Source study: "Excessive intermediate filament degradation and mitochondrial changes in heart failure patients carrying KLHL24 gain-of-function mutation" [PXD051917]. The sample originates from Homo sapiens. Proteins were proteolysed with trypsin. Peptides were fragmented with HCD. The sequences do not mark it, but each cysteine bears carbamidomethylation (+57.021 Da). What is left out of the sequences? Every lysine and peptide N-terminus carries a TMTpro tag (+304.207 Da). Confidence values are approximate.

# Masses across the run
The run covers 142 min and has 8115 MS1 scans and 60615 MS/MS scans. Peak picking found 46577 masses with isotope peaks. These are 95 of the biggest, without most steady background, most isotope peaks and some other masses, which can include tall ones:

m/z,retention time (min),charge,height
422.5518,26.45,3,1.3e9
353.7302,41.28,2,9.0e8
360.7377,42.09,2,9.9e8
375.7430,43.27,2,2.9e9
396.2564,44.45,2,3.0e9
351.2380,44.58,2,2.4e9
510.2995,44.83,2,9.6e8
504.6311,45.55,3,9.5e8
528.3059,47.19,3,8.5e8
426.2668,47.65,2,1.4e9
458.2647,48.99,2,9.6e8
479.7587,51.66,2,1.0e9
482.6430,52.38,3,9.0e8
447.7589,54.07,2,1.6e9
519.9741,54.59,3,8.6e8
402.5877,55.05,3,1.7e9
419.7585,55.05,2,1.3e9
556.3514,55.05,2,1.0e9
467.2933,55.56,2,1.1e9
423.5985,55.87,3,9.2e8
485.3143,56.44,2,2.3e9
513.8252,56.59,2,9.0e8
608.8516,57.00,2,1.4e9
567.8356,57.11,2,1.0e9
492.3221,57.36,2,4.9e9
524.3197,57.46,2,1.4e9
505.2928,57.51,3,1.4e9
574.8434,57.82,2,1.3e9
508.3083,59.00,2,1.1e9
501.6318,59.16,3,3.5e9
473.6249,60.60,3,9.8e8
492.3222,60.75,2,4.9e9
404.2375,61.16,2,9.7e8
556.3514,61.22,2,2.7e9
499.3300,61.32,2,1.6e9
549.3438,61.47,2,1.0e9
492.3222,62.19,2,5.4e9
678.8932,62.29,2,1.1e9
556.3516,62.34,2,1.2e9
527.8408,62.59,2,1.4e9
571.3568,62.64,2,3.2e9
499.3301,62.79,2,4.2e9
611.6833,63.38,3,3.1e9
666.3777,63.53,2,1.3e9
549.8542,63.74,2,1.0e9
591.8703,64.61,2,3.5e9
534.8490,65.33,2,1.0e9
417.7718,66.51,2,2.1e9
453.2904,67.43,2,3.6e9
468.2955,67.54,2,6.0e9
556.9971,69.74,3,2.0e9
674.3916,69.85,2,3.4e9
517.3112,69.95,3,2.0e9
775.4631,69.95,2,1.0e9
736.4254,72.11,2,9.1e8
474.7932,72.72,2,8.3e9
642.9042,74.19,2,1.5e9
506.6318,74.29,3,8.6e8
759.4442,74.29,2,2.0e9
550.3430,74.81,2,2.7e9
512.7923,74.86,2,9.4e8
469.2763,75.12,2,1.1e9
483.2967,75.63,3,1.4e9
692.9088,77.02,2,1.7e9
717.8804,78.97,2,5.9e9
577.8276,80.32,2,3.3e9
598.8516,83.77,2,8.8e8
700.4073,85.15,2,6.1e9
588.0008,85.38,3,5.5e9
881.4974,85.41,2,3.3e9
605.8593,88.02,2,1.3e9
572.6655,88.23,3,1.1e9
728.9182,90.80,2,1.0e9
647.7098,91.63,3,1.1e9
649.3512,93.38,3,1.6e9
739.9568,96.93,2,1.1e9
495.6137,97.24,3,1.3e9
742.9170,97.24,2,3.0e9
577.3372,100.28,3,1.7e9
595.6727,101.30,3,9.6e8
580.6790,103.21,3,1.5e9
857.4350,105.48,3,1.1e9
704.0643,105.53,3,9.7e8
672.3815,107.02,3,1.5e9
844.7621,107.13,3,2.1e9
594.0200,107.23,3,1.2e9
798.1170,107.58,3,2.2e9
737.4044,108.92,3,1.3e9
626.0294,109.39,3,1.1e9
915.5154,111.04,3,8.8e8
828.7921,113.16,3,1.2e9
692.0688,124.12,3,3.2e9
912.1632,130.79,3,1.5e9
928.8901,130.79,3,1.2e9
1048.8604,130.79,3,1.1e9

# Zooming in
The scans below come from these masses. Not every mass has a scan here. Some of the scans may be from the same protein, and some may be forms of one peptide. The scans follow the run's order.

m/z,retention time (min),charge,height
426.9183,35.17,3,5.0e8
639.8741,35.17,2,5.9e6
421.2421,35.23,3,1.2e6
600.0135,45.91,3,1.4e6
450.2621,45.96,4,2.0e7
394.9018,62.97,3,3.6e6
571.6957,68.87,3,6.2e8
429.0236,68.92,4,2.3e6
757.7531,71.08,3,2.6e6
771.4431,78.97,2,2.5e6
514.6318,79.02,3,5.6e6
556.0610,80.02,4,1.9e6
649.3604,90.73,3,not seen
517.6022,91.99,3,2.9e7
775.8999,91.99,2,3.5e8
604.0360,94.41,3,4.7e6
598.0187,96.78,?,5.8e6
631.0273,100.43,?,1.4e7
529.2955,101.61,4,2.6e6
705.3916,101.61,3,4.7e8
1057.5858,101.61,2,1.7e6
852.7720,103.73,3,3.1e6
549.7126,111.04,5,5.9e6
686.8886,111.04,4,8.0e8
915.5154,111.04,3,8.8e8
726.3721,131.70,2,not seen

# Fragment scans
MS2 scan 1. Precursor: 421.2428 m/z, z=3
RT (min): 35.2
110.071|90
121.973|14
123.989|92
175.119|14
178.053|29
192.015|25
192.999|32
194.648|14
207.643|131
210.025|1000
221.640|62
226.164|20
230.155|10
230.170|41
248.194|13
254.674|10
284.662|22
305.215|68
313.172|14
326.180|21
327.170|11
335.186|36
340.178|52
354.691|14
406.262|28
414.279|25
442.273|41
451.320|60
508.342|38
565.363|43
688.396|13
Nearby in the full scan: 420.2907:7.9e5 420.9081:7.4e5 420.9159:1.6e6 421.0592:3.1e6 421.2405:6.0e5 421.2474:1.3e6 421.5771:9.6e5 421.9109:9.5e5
Marked peaks:
y1+ +K: 451.320
y1++: 226.164
y2+ +G: 508.342
y2++: 254.674
y3+ +G: 565.363
b1+ +H: 442.273
b1++: 221.640
b4-H2O++: 340.178
a1+: 414.279
H immonium: 110.071
tag ion: 305.215
Proposed sequence: HN(-nh3)GTGGK [0.30]

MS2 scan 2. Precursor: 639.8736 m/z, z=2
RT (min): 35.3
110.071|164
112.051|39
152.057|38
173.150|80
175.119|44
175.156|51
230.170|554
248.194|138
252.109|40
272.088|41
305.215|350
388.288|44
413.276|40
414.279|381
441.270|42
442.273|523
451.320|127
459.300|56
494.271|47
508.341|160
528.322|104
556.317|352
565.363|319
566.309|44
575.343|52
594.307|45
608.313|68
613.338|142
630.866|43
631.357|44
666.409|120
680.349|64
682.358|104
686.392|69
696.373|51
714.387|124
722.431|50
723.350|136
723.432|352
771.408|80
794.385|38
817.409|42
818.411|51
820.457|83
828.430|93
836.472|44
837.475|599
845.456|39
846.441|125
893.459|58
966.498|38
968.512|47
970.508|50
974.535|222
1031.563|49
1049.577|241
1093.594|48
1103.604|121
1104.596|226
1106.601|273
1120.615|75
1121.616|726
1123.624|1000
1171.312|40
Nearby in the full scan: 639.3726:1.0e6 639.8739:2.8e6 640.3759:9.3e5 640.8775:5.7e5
Marked peaks:
y1+ +K: 451.320
y2+ +G: 508.341
y3+ +G: 565.363
y4+ +T: 666.409
y5+ +G: 723.432
y6+ +N: 837.475
b1+ +H: 442.273
b2+ +N: 556.317
b3+ +G: 613.338
b4+ +T: 714.387
b5+ +G: 771.408
b6+ +G: 828.430
b4-H2O+: 696.373
a1+: 414.279
a2+: 528.322
a4+: 686.392
parent-H2O++: 630.866
parent-NH3++: 631.357
H immonium: 110.071
tag ion: 305.215
Proposed sequence: HNGTGGK [0.99]

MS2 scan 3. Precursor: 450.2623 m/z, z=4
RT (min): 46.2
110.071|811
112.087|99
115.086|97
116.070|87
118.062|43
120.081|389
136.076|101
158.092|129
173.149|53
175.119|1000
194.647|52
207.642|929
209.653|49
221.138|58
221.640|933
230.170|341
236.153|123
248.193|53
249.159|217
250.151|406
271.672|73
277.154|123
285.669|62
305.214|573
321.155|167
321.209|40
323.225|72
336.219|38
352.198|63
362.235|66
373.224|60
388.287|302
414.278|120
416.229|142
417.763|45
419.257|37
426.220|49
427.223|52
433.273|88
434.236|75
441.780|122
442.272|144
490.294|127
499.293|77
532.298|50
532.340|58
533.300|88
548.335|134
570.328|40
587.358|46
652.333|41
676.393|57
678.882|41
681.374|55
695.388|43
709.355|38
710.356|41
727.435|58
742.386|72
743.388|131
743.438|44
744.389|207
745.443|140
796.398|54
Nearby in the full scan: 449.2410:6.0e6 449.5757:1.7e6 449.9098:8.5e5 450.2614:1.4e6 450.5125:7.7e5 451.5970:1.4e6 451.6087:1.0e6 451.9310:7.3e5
Marked peaks:
y3+ +KDD: 681.374
y4+ +D: 796.398
y7++ +GAK: 678.882
b1+ +H: 442.272
b1++: 221.640
b2+ +G: 499.293
b2++: 250.151
b3+ +A: 570.328
b3++: 285.669
b5+++ +KD: 373.224
a1+: 414.278
internal-GAKD: 676.393
H immonium: 110.071
tag ion: 305.214
Proposed sequence: HGAKDKDD [0.98]

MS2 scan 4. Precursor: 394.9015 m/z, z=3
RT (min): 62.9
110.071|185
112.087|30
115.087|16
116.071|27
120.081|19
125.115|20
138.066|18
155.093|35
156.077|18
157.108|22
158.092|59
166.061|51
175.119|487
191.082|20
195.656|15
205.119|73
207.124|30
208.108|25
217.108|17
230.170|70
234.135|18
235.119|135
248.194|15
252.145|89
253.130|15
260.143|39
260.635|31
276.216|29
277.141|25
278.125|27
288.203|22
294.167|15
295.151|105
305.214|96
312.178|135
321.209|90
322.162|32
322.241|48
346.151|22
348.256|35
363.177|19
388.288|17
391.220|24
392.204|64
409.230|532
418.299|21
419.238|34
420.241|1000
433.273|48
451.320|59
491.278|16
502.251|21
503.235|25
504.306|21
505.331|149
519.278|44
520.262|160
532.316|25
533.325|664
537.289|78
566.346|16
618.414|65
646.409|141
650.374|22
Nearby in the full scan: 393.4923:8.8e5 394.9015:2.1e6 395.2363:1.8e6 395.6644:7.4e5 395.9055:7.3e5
Marked peaks:
y1+ +R: 175.119
y2+ +H: 312.178
y3+ +P: 409.230
y3++: 205.119
y4+ +Q: 537.289
y5+ +L: 650.374
b1+ +D: 420.241
b2+ +L: 533.325
b3+ +L: 646.409
y1-H2O+: 157.108
y1-NH3+: 158.092
y2-H2O+: 294.167
y2-NH3+: 295.151
y3-H2O+: 391.220
y3-NH3+: 392.204
y4-H2O+: 519.278
y4-NH3+: 520.262
y4-NH3++: 260.635
a2+: 505.331
a3+: 618.414
internal-PH-CO: 207.124
internal-PH: 235.119
internal-QPH: 363.177
H immonium: 110.071
R-NH3 immonium: 112.087
tag ion: 305.214
Proposed sequence: DLLQPHR [0.99]

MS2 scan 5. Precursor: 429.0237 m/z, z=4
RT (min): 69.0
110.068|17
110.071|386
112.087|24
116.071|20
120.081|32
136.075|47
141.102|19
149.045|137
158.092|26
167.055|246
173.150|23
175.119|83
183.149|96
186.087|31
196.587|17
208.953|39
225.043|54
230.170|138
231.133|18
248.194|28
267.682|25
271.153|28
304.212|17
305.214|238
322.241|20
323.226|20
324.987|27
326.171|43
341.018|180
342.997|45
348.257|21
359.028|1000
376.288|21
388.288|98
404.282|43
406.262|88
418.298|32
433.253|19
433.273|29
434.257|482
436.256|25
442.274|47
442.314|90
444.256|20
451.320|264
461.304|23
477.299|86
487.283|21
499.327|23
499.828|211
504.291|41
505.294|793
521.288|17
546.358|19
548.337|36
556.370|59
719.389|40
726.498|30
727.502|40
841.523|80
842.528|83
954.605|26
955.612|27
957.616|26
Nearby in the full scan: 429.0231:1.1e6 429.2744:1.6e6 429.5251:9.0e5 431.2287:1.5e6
Marked peaks:
y1+ +K: 451.320
y2++ +K: 442.314
y3++ +D: 499.828
y4++ +I: 556.370
b1+ +E: 434.257
b2+ +A: 505.294
b2-H2O+: 487.283
a1+: 406.262
a2+: 477.299
internal-PID: 326.171
tag ion: 305.214
Proposed sequence: EAPIDKK [0.99]

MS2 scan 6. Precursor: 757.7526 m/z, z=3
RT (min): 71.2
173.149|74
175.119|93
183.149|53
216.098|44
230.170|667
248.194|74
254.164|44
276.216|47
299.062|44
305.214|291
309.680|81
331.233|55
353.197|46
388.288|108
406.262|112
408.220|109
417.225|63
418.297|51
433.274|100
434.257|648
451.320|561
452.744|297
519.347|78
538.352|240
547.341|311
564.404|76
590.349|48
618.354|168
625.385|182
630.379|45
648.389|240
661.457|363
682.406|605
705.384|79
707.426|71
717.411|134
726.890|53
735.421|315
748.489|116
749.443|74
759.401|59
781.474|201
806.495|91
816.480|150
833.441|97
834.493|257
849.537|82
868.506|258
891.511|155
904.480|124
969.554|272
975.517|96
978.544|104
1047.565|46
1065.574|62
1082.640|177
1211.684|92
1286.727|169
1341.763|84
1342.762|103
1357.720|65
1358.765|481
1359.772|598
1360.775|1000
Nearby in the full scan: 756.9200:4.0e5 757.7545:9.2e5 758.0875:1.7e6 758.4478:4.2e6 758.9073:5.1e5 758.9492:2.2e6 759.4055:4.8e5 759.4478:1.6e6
Marked peaks:
y1+ +K: 451.320
y2+ +I: 564.404
y3+ +P: 661.457
y3++: 331.233
y4+ +S: 748.489
y5+ +T: 849.537
b1+ +Q: 433.274
b3+ +GQ: 618.354
b4+ +S: 705.384
b5+ +Q: 833.441
b6+ +A: 904.480
b7+ +A: 975.517
tag ion: 305.214
Proposed sequence: QGQSQAASSSSVTSPIK [0.99]
Likely also present: EITSVGSSK (2+, m/z 758.45): y2+ 538.352, b2+ 547.341, y3+ 625.385, b3+ 648.389, y4+ 682.406, b4+ 735.421, y5+ 781.474, b5+ 834.493, y6+ 868.506, b6+ 891.511, y7+ 969.554, b7+ 978.544, b8+ 1065.574, y8+ 1082.640

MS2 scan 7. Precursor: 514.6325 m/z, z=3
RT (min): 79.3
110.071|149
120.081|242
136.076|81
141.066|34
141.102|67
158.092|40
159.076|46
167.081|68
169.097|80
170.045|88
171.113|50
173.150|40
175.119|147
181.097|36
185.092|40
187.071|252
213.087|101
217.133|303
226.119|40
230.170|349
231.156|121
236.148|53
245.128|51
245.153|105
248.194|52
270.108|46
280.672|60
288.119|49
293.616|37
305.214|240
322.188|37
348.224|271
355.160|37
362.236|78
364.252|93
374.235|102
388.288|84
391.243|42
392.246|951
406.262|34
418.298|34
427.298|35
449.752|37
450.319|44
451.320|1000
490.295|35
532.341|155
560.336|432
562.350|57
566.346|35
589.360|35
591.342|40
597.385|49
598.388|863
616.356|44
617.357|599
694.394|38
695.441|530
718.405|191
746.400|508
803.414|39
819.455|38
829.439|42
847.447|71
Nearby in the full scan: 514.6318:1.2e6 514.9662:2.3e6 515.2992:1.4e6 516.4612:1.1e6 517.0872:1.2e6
Marked peaks:
y1+ +K: 451.320
y2+ +F: 598.388
y3+ +P: 695.441
y3++: 348.224
b1+ +S: 392.246
b3+ +PA: 560.336
b4+ +G: 617.357
b5+ +E: 746.400
b6+ +T: 847.447
b6-H2O+: 829.439
a1+: 364.252
a3+: 532.341
a4+: 589.360
a5+: 718.405
a6+: 819.455
internal-PA-CO: 141.102
internal-GE-CO: 159.076
internal-PA: 169.097
internal-GE: 187.071
internal-PF-CO: 217.133
internal-PAG: 226.119
internal-PF: 245.128
internal-GET-H2O: 270.108
internal-GET: 288.119
internal-PAGE: 355.160
F immonium: 120.081
tag ion: 305.214
Proposed sequence: SPAGETPFK [0.99]

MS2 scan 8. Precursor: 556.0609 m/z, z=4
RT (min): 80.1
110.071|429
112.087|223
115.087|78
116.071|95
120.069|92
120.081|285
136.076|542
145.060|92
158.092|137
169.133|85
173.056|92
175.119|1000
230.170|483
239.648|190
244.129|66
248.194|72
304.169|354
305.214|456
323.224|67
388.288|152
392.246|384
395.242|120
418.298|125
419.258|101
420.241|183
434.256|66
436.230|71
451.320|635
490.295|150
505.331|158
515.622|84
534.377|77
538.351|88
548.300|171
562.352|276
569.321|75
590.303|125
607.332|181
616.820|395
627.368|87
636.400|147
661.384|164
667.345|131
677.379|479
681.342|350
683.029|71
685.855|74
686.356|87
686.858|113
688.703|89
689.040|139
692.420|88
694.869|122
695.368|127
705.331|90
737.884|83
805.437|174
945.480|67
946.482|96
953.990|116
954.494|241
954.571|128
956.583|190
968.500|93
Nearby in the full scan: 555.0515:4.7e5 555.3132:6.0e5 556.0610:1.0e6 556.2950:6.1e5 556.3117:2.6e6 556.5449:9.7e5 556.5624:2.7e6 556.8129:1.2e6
Marked peaks:
y1+ +R: 175.119
y3++ +FR: 239.648
y4+ +E: 607.332
y4++: 304.169
y7++ +VKD: 627.368
y9+++ +QY: 515.622
b1+ +S: 392.246
b2+ +L: 505.331
b3+ +G: 562.352
b4+ +D: 677.379
b5+ +Q: 805.437
b6+ +Y: 968.500
y1-NH3+: 158.092
y4-NH3+: 590.303
y5-NH3+: 705.331
y6-NH3++: 569.321
R-NH3 immonium: 112.087
F immonium: 120.081
Y immonium: 136.076
tag ion: 305.214
Proposed sequence: SLGDQYVKDEFRR [0.99]

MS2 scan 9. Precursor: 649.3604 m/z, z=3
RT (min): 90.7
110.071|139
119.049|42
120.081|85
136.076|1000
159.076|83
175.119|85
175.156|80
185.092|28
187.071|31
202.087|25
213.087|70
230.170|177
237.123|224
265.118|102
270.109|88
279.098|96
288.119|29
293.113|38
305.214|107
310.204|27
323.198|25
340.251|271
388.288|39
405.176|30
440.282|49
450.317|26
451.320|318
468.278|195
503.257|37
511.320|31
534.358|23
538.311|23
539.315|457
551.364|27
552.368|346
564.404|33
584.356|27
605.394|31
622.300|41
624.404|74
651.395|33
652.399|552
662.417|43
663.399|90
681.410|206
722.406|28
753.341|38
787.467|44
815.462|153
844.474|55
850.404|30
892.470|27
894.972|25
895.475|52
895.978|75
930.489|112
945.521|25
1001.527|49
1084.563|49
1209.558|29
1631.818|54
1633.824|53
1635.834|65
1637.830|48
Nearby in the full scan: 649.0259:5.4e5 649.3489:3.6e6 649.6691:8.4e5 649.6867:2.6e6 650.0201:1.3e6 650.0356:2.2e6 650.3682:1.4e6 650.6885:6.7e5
Marked peaks:
y1+ +R: 175.119
y4+ +QAE: 503.257
y7+ +AFE: 850.404
y10+ +VME: 1209.558
b5++: 584.356
b7++ +FE: 722.406
F immonium: 120.081
tag ion: 305.214
Proposed sequence: KVMEAFEQAER [0.90]
Likely also present: YALYDATYETK (3+, m/z 649.35): y1+ 451.320, b2+ 539.315, y2+ 552.368, b3+ 652.399, y3+ 681.410, b4+ 815.462, y4+ 844.474, b5+ 930.489, y5+ 945.521, b6+ 1001.527

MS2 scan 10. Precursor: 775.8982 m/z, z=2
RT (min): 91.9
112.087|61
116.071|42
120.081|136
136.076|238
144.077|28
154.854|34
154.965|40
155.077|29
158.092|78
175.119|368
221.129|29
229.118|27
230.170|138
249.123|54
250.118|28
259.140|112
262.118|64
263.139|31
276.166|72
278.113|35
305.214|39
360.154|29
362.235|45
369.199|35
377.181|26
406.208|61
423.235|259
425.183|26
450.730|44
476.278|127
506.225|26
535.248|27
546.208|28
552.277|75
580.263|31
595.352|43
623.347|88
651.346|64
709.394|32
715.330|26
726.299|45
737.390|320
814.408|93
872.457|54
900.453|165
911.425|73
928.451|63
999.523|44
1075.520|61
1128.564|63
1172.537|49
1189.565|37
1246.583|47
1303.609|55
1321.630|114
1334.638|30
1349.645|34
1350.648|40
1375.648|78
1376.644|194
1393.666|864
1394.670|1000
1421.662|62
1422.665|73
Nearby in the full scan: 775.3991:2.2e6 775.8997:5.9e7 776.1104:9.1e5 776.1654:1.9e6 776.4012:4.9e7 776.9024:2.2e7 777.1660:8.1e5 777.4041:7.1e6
Marked peaks:
y1+ +R: 175.119
y2+ +T: 276.166
y3+ +F: 423.235
y4+ +E: 552.277
y5+ +V: 651.346
y6+ +Y: 814.408
y7+ +N: 928.451
y8+ +F: 1075.520
y9+ +N: 1189.565
b1+ +G: 362.235
b2+ +N: 476.278
b3+ +F: 623.347
b4+ +N: 737.390
b5+ +Y: 900.453
b6+ +V: 999.523
b7+ +E: 1128.564
y1-NH3+: 158.092
y2-NH3+: 259.140
y3-NH3+: 406.208
y4-NH3+: 535.248
y7-NH3+: 911.425
y9-NH3+: 1172.537
a3+: 595.352
a4+: 709.394
a5+: 872.457
internal-FT-CO: 221.129
internal-VE: 229.118
internal-FT: 249.123
internal-NY-CO: 250.118
internal-NF: 262.118
internal-YV: 263.139
internal-NY: 278.113
internal-NYV: 377.181
internal-FNY: 425.183
internal-NYVE: 506.225
R-NH3 immonium: 112.087
F immonium: 120.081
Y immonium: 136.076
tag ion: 305.214
Proposed sequence: GNFNYVEFTR [0.99]

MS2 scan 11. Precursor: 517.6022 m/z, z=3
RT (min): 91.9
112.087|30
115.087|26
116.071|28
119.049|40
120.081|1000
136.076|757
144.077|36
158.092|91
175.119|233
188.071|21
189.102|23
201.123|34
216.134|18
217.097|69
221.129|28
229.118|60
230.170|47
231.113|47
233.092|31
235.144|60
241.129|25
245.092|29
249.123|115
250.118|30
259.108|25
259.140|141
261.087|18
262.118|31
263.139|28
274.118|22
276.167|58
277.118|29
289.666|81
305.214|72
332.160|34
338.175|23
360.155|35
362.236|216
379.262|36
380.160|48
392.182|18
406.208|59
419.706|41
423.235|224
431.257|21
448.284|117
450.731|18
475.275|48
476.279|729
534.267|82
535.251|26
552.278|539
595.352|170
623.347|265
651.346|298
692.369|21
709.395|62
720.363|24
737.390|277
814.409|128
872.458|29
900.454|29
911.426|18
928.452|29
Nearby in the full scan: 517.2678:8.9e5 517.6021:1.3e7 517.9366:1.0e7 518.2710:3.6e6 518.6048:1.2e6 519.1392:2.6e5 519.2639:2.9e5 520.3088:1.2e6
Same neutral mass as scan 10, at another charge and at about the same time. Recurring here: that scan's b5+, y1+, y2+, y3+, y4+, y5+, y6+ and y7+.
Marked peaks:
y1+ +R: 175.119
y2+ +T: 276.167
y3+ +F: 423.235
y4+ +E: 552.278
y5+ +V: 651.346
y6+ +Y: 814.409
y7+ +N: 928.452
b1+ +G: 362.236
b2+ +N: 476.279
b3+ +F: 623.347
b4+ +N: 737.390
b5+ +Y: 900.454
y1-NH3+: 158.092
y2-NH3+: 259.140
y3-NH3+: 406.208
y4-H2O+: 534.267
y4-NH3+: 535.251
y7-NH3+: 911.426
b4-NH3+: 720.363
a2+: 448.284
a3+: 595.352
a4+: 709.395
a5+: 872.458
internal-VE-CO: 201.123
internal-FT-CO: 221.129
internal-VE: 229.118
internal-FT-H2O: 231.113
internal-YV-CO: 235.144
internal-FT: 249.123
internal-EF-H2O: 259.108
internal-NF: 262.118
internal-YV: 263.139
internal-EF: 277.118
internal-YVE: 392.182
R-NH3 immonium: 112.087
F immonium: 120.081
Y immonium: 136.076
tag ion: 305.214
Proposed sequence: GNFNYVEFTR [0.99]

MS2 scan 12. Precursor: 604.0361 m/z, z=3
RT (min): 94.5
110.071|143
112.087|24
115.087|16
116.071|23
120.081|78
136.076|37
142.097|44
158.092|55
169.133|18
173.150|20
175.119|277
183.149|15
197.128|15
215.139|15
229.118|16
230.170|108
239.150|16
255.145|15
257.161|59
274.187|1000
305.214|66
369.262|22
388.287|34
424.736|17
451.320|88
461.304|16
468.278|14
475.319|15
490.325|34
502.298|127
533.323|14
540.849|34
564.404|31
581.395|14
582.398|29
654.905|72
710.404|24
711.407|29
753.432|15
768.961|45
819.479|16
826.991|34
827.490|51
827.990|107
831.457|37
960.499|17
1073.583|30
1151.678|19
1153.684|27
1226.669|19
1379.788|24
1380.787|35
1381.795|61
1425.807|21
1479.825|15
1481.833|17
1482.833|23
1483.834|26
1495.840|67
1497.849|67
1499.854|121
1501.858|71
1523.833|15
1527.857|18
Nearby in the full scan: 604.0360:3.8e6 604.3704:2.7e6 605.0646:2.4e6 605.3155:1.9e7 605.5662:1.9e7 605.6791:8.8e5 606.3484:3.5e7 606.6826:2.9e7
Marked peaks:
y1+ +R: 175.119
y2+ +V: 274.187
y4+ +LD: 502.298
y7+ +TLD: 831.457
y8+ +E: 960.499
y9+ +L: 1073.583
b1++ +K: 369.262
b3++ +LE: 490.325
b4++ +T: 540.849
b6++ +LD: 654.905
b8++ +LD: 768.961
y1-NH3+: 158.092
y2-NH3+: 257.161
internal-TL-H2O: 197.128
internal-TL: 215.139
internal-LD: 229.118
R-NH3 immonium: 112.087
tag ion: 305.214
Proposed sequence: KLETLDLDVR [0.99]

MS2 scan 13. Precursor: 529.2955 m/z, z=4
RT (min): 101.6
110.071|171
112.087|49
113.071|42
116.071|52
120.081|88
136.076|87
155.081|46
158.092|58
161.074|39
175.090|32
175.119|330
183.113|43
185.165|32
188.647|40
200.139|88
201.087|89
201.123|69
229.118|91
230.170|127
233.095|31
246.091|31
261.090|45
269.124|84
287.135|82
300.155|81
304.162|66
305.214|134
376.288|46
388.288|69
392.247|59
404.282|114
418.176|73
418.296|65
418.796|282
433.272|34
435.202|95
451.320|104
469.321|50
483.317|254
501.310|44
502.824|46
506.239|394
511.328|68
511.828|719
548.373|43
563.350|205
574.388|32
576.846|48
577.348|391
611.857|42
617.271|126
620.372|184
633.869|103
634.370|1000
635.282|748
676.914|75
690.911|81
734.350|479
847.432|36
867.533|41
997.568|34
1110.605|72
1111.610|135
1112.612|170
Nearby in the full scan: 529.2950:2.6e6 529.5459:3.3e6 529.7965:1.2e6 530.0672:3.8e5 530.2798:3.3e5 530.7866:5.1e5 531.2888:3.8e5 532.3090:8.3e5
Marked peaks:
y1+ +R: 175.119
y2+ +E: 304.162
y3+ +M: 435.202
y4+ +A: 506.239
y5+ +E: 635.282
y6+ +V: 734.350
y7+ +I: 847.432
b1+ +V: 404.282
b2++ +K: 418.796
b3++ +E: 483.317
b4++ +G: 511.828
b5++ +M: 577.348
b6++ +N: 634.370
b7++ +I: 690.911
y1-NH3+: 158.092
y2-NH3+: 287.135
y3-NH3+: 418.176
y5-H2O+: 617.271
b4-H2O++: 502.824
a1+: 376.288
internal-EA: 201.087
internal-VE-CO: 201.123
internal-VE: 229.118
internal-ME-CO: 233.095
internal-MN: 246.091
internal-ME: 261.090
internal-VEA: 300.155
R-NH3 immonium: 112.087
tag ion: 305.214
Proposed sequence: VKEGMNIVEAMER [0.99]

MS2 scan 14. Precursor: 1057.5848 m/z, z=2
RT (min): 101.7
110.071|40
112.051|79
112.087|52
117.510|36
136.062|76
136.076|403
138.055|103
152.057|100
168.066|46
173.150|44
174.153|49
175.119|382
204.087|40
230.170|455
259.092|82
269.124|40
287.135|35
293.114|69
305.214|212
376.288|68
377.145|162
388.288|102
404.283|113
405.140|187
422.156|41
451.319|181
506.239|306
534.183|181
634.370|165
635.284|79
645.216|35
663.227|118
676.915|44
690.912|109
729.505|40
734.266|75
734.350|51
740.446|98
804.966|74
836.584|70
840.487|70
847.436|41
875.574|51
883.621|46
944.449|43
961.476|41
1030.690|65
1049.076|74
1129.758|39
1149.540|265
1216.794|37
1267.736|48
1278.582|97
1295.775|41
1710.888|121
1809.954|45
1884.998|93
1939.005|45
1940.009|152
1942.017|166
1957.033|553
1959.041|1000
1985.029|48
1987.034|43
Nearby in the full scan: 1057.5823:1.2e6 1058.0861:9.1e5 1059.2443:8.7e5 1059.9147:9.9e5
Same neutral mass as scan 13, in a different charge state and at about the same time. Recurring here: scan 13's b1+, b6++, b7++, y1+, y4+, y5+, y6+ and y7+.
Marked peaks:
y1+ +R: 175.119
y4+ +AME: 506.239
y5+ +E: 635.284
y6+ +V: 734.350
y7+ +I: 847.436
y8+ +N: 961.476
y10+ +GM: 1149.540
y11+ +E: 1278.582
y12+ +K: 1710.888
b1+ +V: 404.283
b2+ +K: 836.584
b6+: 1267.736
b6++: 634.370
b7++ +I: 690.912
b8++ +V: 740.446
b9++ +E: 804.966
b10++ +A: 840.487
y2-NH3+: 287.135
y8-NH3+: 944.449
a1+: 376.288
parent-NH3++: 1049.076
R-NH3 immonium: 112.087
tag ion: 305.214
Proposed sequence: VKEGMNIVEAMER [0.99]

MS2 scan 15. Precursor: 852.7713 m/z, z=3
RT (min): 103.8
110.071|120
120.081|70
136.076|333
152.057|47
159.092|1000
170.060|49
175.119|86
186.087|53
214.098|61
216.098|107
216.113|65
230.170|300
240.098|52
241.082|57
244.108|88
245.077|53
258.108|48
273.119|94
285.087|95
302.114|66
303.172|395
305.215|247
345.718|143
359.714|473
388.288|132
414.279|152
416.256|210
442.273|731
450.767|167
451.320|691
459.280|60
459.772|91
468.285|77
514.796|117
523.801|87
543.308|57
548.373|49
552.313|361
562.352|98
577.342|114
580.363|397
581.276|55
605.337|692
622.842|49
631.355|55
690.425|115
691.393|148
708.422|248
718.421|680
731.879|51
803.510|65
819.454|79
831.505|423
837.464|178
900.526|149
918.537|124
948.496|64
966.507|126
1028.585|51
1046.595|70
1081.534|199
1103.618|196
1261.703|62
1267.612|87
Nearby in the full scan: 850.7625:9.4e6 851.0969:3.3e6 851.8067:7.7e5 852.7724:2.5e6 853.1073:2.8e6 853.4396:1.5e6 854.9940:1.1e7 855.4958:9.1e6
Marked peaks:
y1+ +K: 451.320
y2+ +E: 580.363
y3+ +Q: 708.422
y4+ +E: 837.464
y5+ +E: 966.507
y6+ +D: 1081.534
y7+ +W: 1267.612
b1+ +H: 442.273
b2+ +Y: 605.337
b2++: 303.172
b3+ +L: 718.421
b3++: 359.714
b4+ +L: 831.505
b4++: 416.256
b5+ +S: 918.537
b5++: 459.772
b6+ +Q: 1046.595
b6++: 523.801
b7+ +G: 1103.618
b7++: 552.313
y2-H2O+: 562.352
y3-NH3+: 691.393
y4-H2O+: 819.454
y5-H2O+: 948.496
b5-H2O+: 900.526
b5-H2O++: 450.767
b6-H2O+: 1028.585
b6-H2O++: 514.796
b7-H2O++: 543.308
a1+: 414.279
a2+: 577.342
a3+: 690.425
a4+: 803.510
internal-QG: 186.087
internal-SQ: 216.098
internal-GW-CO: 216.113
internal-EQ-H2O: 240.098
internal-GW: 244.108
internal-DE: 245.077
internal-EQ: 258.108
internal-SQG: 273.119
internal-WD: 302.114
H immonium: 110.071
Y immonium: 136.076
W immonium: 159.092
tag ion: 305.215
Proposed sequence: HYLLSQGWWDEEQEK [0.99]

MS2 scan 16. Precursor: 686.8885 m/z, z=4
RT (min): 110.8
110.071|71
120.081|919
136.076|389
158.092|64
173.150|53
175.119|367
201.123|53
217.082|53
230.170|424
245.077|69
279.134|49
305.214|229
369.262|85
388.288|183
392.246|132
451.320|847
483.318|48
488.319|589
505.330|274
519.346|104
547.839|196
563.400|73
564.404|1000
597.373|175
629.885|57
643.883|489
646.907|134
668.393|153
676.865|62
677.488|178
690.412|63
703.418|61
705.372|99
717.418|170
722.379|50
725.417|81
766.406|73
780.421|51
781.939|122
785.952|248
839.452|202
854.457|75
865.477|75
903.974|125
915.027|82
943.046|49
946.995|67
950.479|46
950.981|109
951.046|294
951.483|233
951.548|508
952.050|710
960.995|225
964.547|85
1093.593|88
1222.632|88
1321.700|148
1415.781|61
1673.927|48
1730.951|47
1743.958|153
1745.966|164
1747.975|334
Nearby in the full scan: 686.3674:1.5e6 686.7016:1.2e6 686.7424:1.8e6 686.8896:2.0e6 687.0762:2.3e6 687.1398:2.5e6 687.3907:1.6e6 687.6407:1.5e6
Marked peaks:
y1+ +K: 451.320
y2+ +L: 564.404
y3+ +I: 677.488
b1+ +S: 392.246
b2+ +I: 505.330
b3+ +Y: 668.393
b4+ +G: 725.417
b5+ +E: 854.457
b6++ +K: 643.883
b7++ +F: 717.418
b8++ +E: 781.939
b9++ +D: 839.452
b10++ +E: 903.974
b11++ +N: 960.995
internal-ED-CO: 217.082
internal-ED: 245.077
F immonium: 120.081
Y immonium: 136.076
tag ion: 305.214
Proposed sequence: SIYGEKFEDENFILK [0.99]
Likely also present: KVEEVVYDLSIR (3+, m/z 686.74): y1+ 175.119, y4+ 488.319, y6+ 766.406, y7+ 865.477, y8+ 964.547, y9+ 1093.593, y10+ 1222.632, y11+ 1321.700

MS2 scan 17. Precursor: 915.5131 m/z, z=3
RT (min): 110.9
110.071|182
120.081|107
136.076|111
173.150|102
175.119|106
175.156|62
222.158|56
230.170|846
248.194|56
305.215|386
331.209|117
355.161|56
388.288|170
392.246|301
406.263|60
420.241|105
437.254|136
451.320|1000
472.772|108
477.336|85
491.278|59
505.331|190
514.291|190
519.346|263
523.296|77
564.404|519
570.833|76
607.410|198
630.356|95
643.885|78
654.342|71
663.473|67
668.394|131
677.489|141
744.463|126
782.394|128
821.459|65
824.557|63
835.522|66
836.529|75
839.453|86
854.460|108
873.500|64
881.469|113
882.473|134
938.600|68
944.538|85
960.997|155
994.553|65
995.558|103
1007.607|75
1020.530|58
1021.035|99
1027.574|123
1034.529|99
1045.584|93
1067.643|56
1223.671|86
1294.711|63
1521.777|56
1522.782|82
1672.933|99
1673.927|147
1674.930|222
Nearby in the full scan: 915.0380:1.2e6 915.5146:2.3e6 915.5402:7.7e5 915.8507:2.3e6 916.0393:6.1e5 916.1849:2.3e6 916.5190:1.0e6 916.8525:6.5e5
The same neutral mass as scan 16, at another charge and at about the same time. Shared peaks include scan 16's b3+, b5+, b6++, b9++, b11++, y1+, y2+ and y3+.
Marked peaks:
y1+ +K: 451.320
y2+ +L: 564.404
y3+ +I: 677.489
y4+ +F: 824.557
y5+ +N: 938.600
y6+ +E: 1067.643
b1+ +S: 392.246
b2+ +I: 505.331
b3+ +Y: 668.394
b5+ +GE: 854.460
b6++ +K: 643.885
b9++ +FED: 839.453
b11++ +EN: 960.997
b12++ +F: 1034.529
a2+: 477.336
F immonium: 120.081
Y immonium: 136.076
tag ion: 305.215
Proposed sequence: SIYGEKFEDENFILK [0.99]
Likely also present: DAYQVILDGVK (2+, m/z 915.04): b2+ 491.278, y3+ 607.410, b3+ 654.342, y5+ 835.522, b5+ 881.469, b6+ 994.553

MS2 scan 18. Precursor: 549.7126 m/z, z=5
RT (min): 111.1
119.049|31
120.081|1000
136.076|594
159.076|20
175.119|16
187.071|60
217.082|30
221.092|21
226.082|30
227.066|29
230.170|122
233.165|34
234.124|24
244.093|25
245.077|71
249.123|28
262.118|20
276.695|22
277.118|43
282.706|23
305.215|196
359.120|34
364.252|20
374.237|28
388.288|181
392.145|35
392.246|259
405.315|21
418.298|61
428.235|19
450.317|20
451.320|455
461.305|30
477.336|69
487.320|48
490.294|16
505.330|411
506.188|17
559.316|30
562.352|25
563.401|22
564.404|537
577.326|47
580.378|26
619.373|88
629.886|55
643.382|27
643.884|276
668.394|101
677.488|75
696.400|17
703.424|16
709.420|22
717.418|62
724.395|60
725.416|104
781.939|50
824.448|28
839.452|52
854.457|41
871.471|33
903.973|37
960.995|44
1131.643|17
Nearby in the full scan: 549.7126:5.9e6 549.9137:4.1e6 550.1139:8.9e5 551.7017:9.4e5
Same neutral mass as scan 16, in a different charge state and at about the same time. Recurring here: that scan's b7++, b8++, b9++, b10++, b11++, y1+, y2+ and y3+.
Marked peaks:
y1+ +K: 451.320
y2+ +L: 564.404
y2++: 282.706
y3+ +I: 677.488
b1+ +S: 392.246
b2+ +I: 505.330
b3+ +Y: 668.394
b4+ +G: 725.416
b5+ +E: 854.457
b6++ +K: 643.884
b7++ +F: 717.418
b8++ +E: 781.939
b9++ +D: 839.452
b10++ +E: 903.973
b11++ +N: 960.995
b2-H2O+: 487.320
a1+: 364.252
a2+: 477.336
internal-GE-CO: 159.076
internal-GE: 187.071
internal-ED-CO: 217.082
internal-YG: 221.092
internal-EN-H2O: 226.082
internal-ED-H2O: 227.066
internal-NF-CO: 234.124
internal-EN: 244.093
internal-ED: 245.077
internal-FE-CO: 249.123
internal-NF: 262.118
internal-FE: 277.118
internal-DEN: 359.120
internal-FED: 392.145
internal-DENF: 506.188
internal-EK: 562.352
internal-KF: 580.378
internal-GEK: 619.373
internal-EKF: 709.420
internal-KFED: 824.448
F immonium: 120.081
Y immonium: 136.076
tag ion: 305.215
Proposed sequence: SIYGEKFEDENFILK [0.99]

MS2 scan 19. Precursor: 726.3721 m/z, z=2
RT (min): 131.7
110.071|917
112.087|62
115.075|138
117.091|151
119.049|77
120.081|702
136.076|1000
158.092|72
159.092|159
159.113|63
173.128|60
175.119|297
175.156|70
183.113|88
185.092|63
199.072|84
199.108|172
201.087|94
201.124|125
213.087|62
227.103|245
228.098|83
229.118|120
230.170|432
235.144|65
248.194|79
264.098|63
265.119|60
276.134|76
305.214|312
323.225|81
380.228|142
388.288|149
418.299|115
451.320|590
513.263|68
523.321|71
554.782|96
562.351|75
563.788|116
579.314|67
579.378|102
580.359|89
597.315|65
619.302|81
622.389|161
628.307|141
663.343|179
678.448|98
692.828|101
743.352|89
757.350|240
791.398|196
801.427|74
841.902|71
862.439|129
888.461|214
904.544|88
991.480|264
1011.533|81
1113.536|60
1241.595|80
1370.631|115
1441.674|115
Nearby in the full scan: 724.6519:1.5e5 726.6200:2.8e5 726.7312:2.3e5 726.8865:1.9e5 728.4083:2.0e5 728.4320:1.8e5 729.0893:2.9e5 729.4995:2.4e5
Marked peaks: -
Proposed sequence: unidentified

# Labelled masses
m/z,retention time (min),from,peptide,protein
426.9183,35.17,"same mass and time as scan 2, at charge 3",HNGTGGK,PPIA (or a close relative)
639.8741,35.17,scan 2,HNGTGGK,PPIA (or a close relative)
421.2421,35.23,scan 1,HN(-nh3)GTGGK (only a guess),"PPIA (or a close relative), if the peptide is right"
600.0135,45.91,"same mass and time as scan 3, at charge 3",HGAKDKDD,MYL9 (or a close relative)
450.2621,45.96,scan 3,HGAKDKDD,MYL9 (or a close relative)
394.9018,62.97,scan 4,DLLQPHR,POGLUT3
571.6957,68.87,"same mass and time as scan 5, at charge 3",EAPIDKK,MYL9 (or a close relative)
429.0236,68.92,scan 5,EAPIDKK,MYL9 (or a close relative)
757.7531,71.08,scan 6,QGQSQAASSSSVTSPIK,CCNT2
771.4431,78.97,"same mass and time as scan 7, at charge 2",SPAGETPFK,POGLUT3
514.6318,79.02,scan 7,SPAGETPFK,POGLUT3
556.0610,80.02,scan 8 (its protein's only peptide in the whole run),SLGDQYVKDEFRR,SDHAF3 (rests on one peptide)
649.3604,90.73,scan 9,KVMEAFEQAER,BCKDHA
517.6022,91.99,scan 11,GNFNYVEFTR,MYL9
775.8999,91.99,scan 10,GNFNYVEFTR,MYL9
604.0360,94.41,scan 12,KLETLDLDVR,CCNT2
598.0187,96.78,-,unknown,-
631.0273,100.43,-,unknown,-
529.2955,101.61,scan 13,VKEGMNIVEAMER,PPIA
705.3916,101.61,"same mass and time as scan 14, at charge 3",VKEGMNIVEAMER,PPIA
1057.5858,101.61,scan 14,VKEGMNIVEAMER,PPIA
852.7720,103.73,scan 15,HYLLSQGWWDEEQEK,BCKDHA
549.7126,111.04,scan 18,SIYGEKFEDENFILK,PPIA
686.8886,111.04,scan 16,SIYGEKFEDENFILK,PPIA
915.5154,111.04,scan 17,SIYGEKFEDENFILK,PPIA
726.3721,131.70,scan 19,unknown,-

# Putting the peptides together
- Scans 2, 13, 14, 16, 17 and 18: 3 peptides of Peptidyl-prolyl cis-trans isomerase A (PPIA, P62937). These scans cover residues 70-91 and 132-144 of its 165 residues. 1 of the peptides could also come from a close relative. Scan 1 may belong here too.
- Scans 3, 5, 10 and 11: 3 peptides of Myosin regulatory light polypeptide 9 (MYL9, P24844). These scans cover residues 145-161 and 165-172 of its 172 residues. 2 of the peptides could also come from a close relative.
- Scans 4 and 7: 2 peptides of Protein O-glucosyltransferase 3 (POGLUT3, Q7Z4H8). These scans cover residues 65-73 and 450-456 of its 507 residues.
- Scans 6 and 12: 2 peptides of Cyclin-T2 (CCNT2, O60583). These scans cover residues 444-453 and 467-483 of its 730 residues.
- Scans 9 and 15: 2 peptides of 2-oxoisovalerate dehydrogenase subunit alpha, mitochondrial (BCKDHA, P12694). These scans cover residues 366-380 and 389-399 of its 445 residues.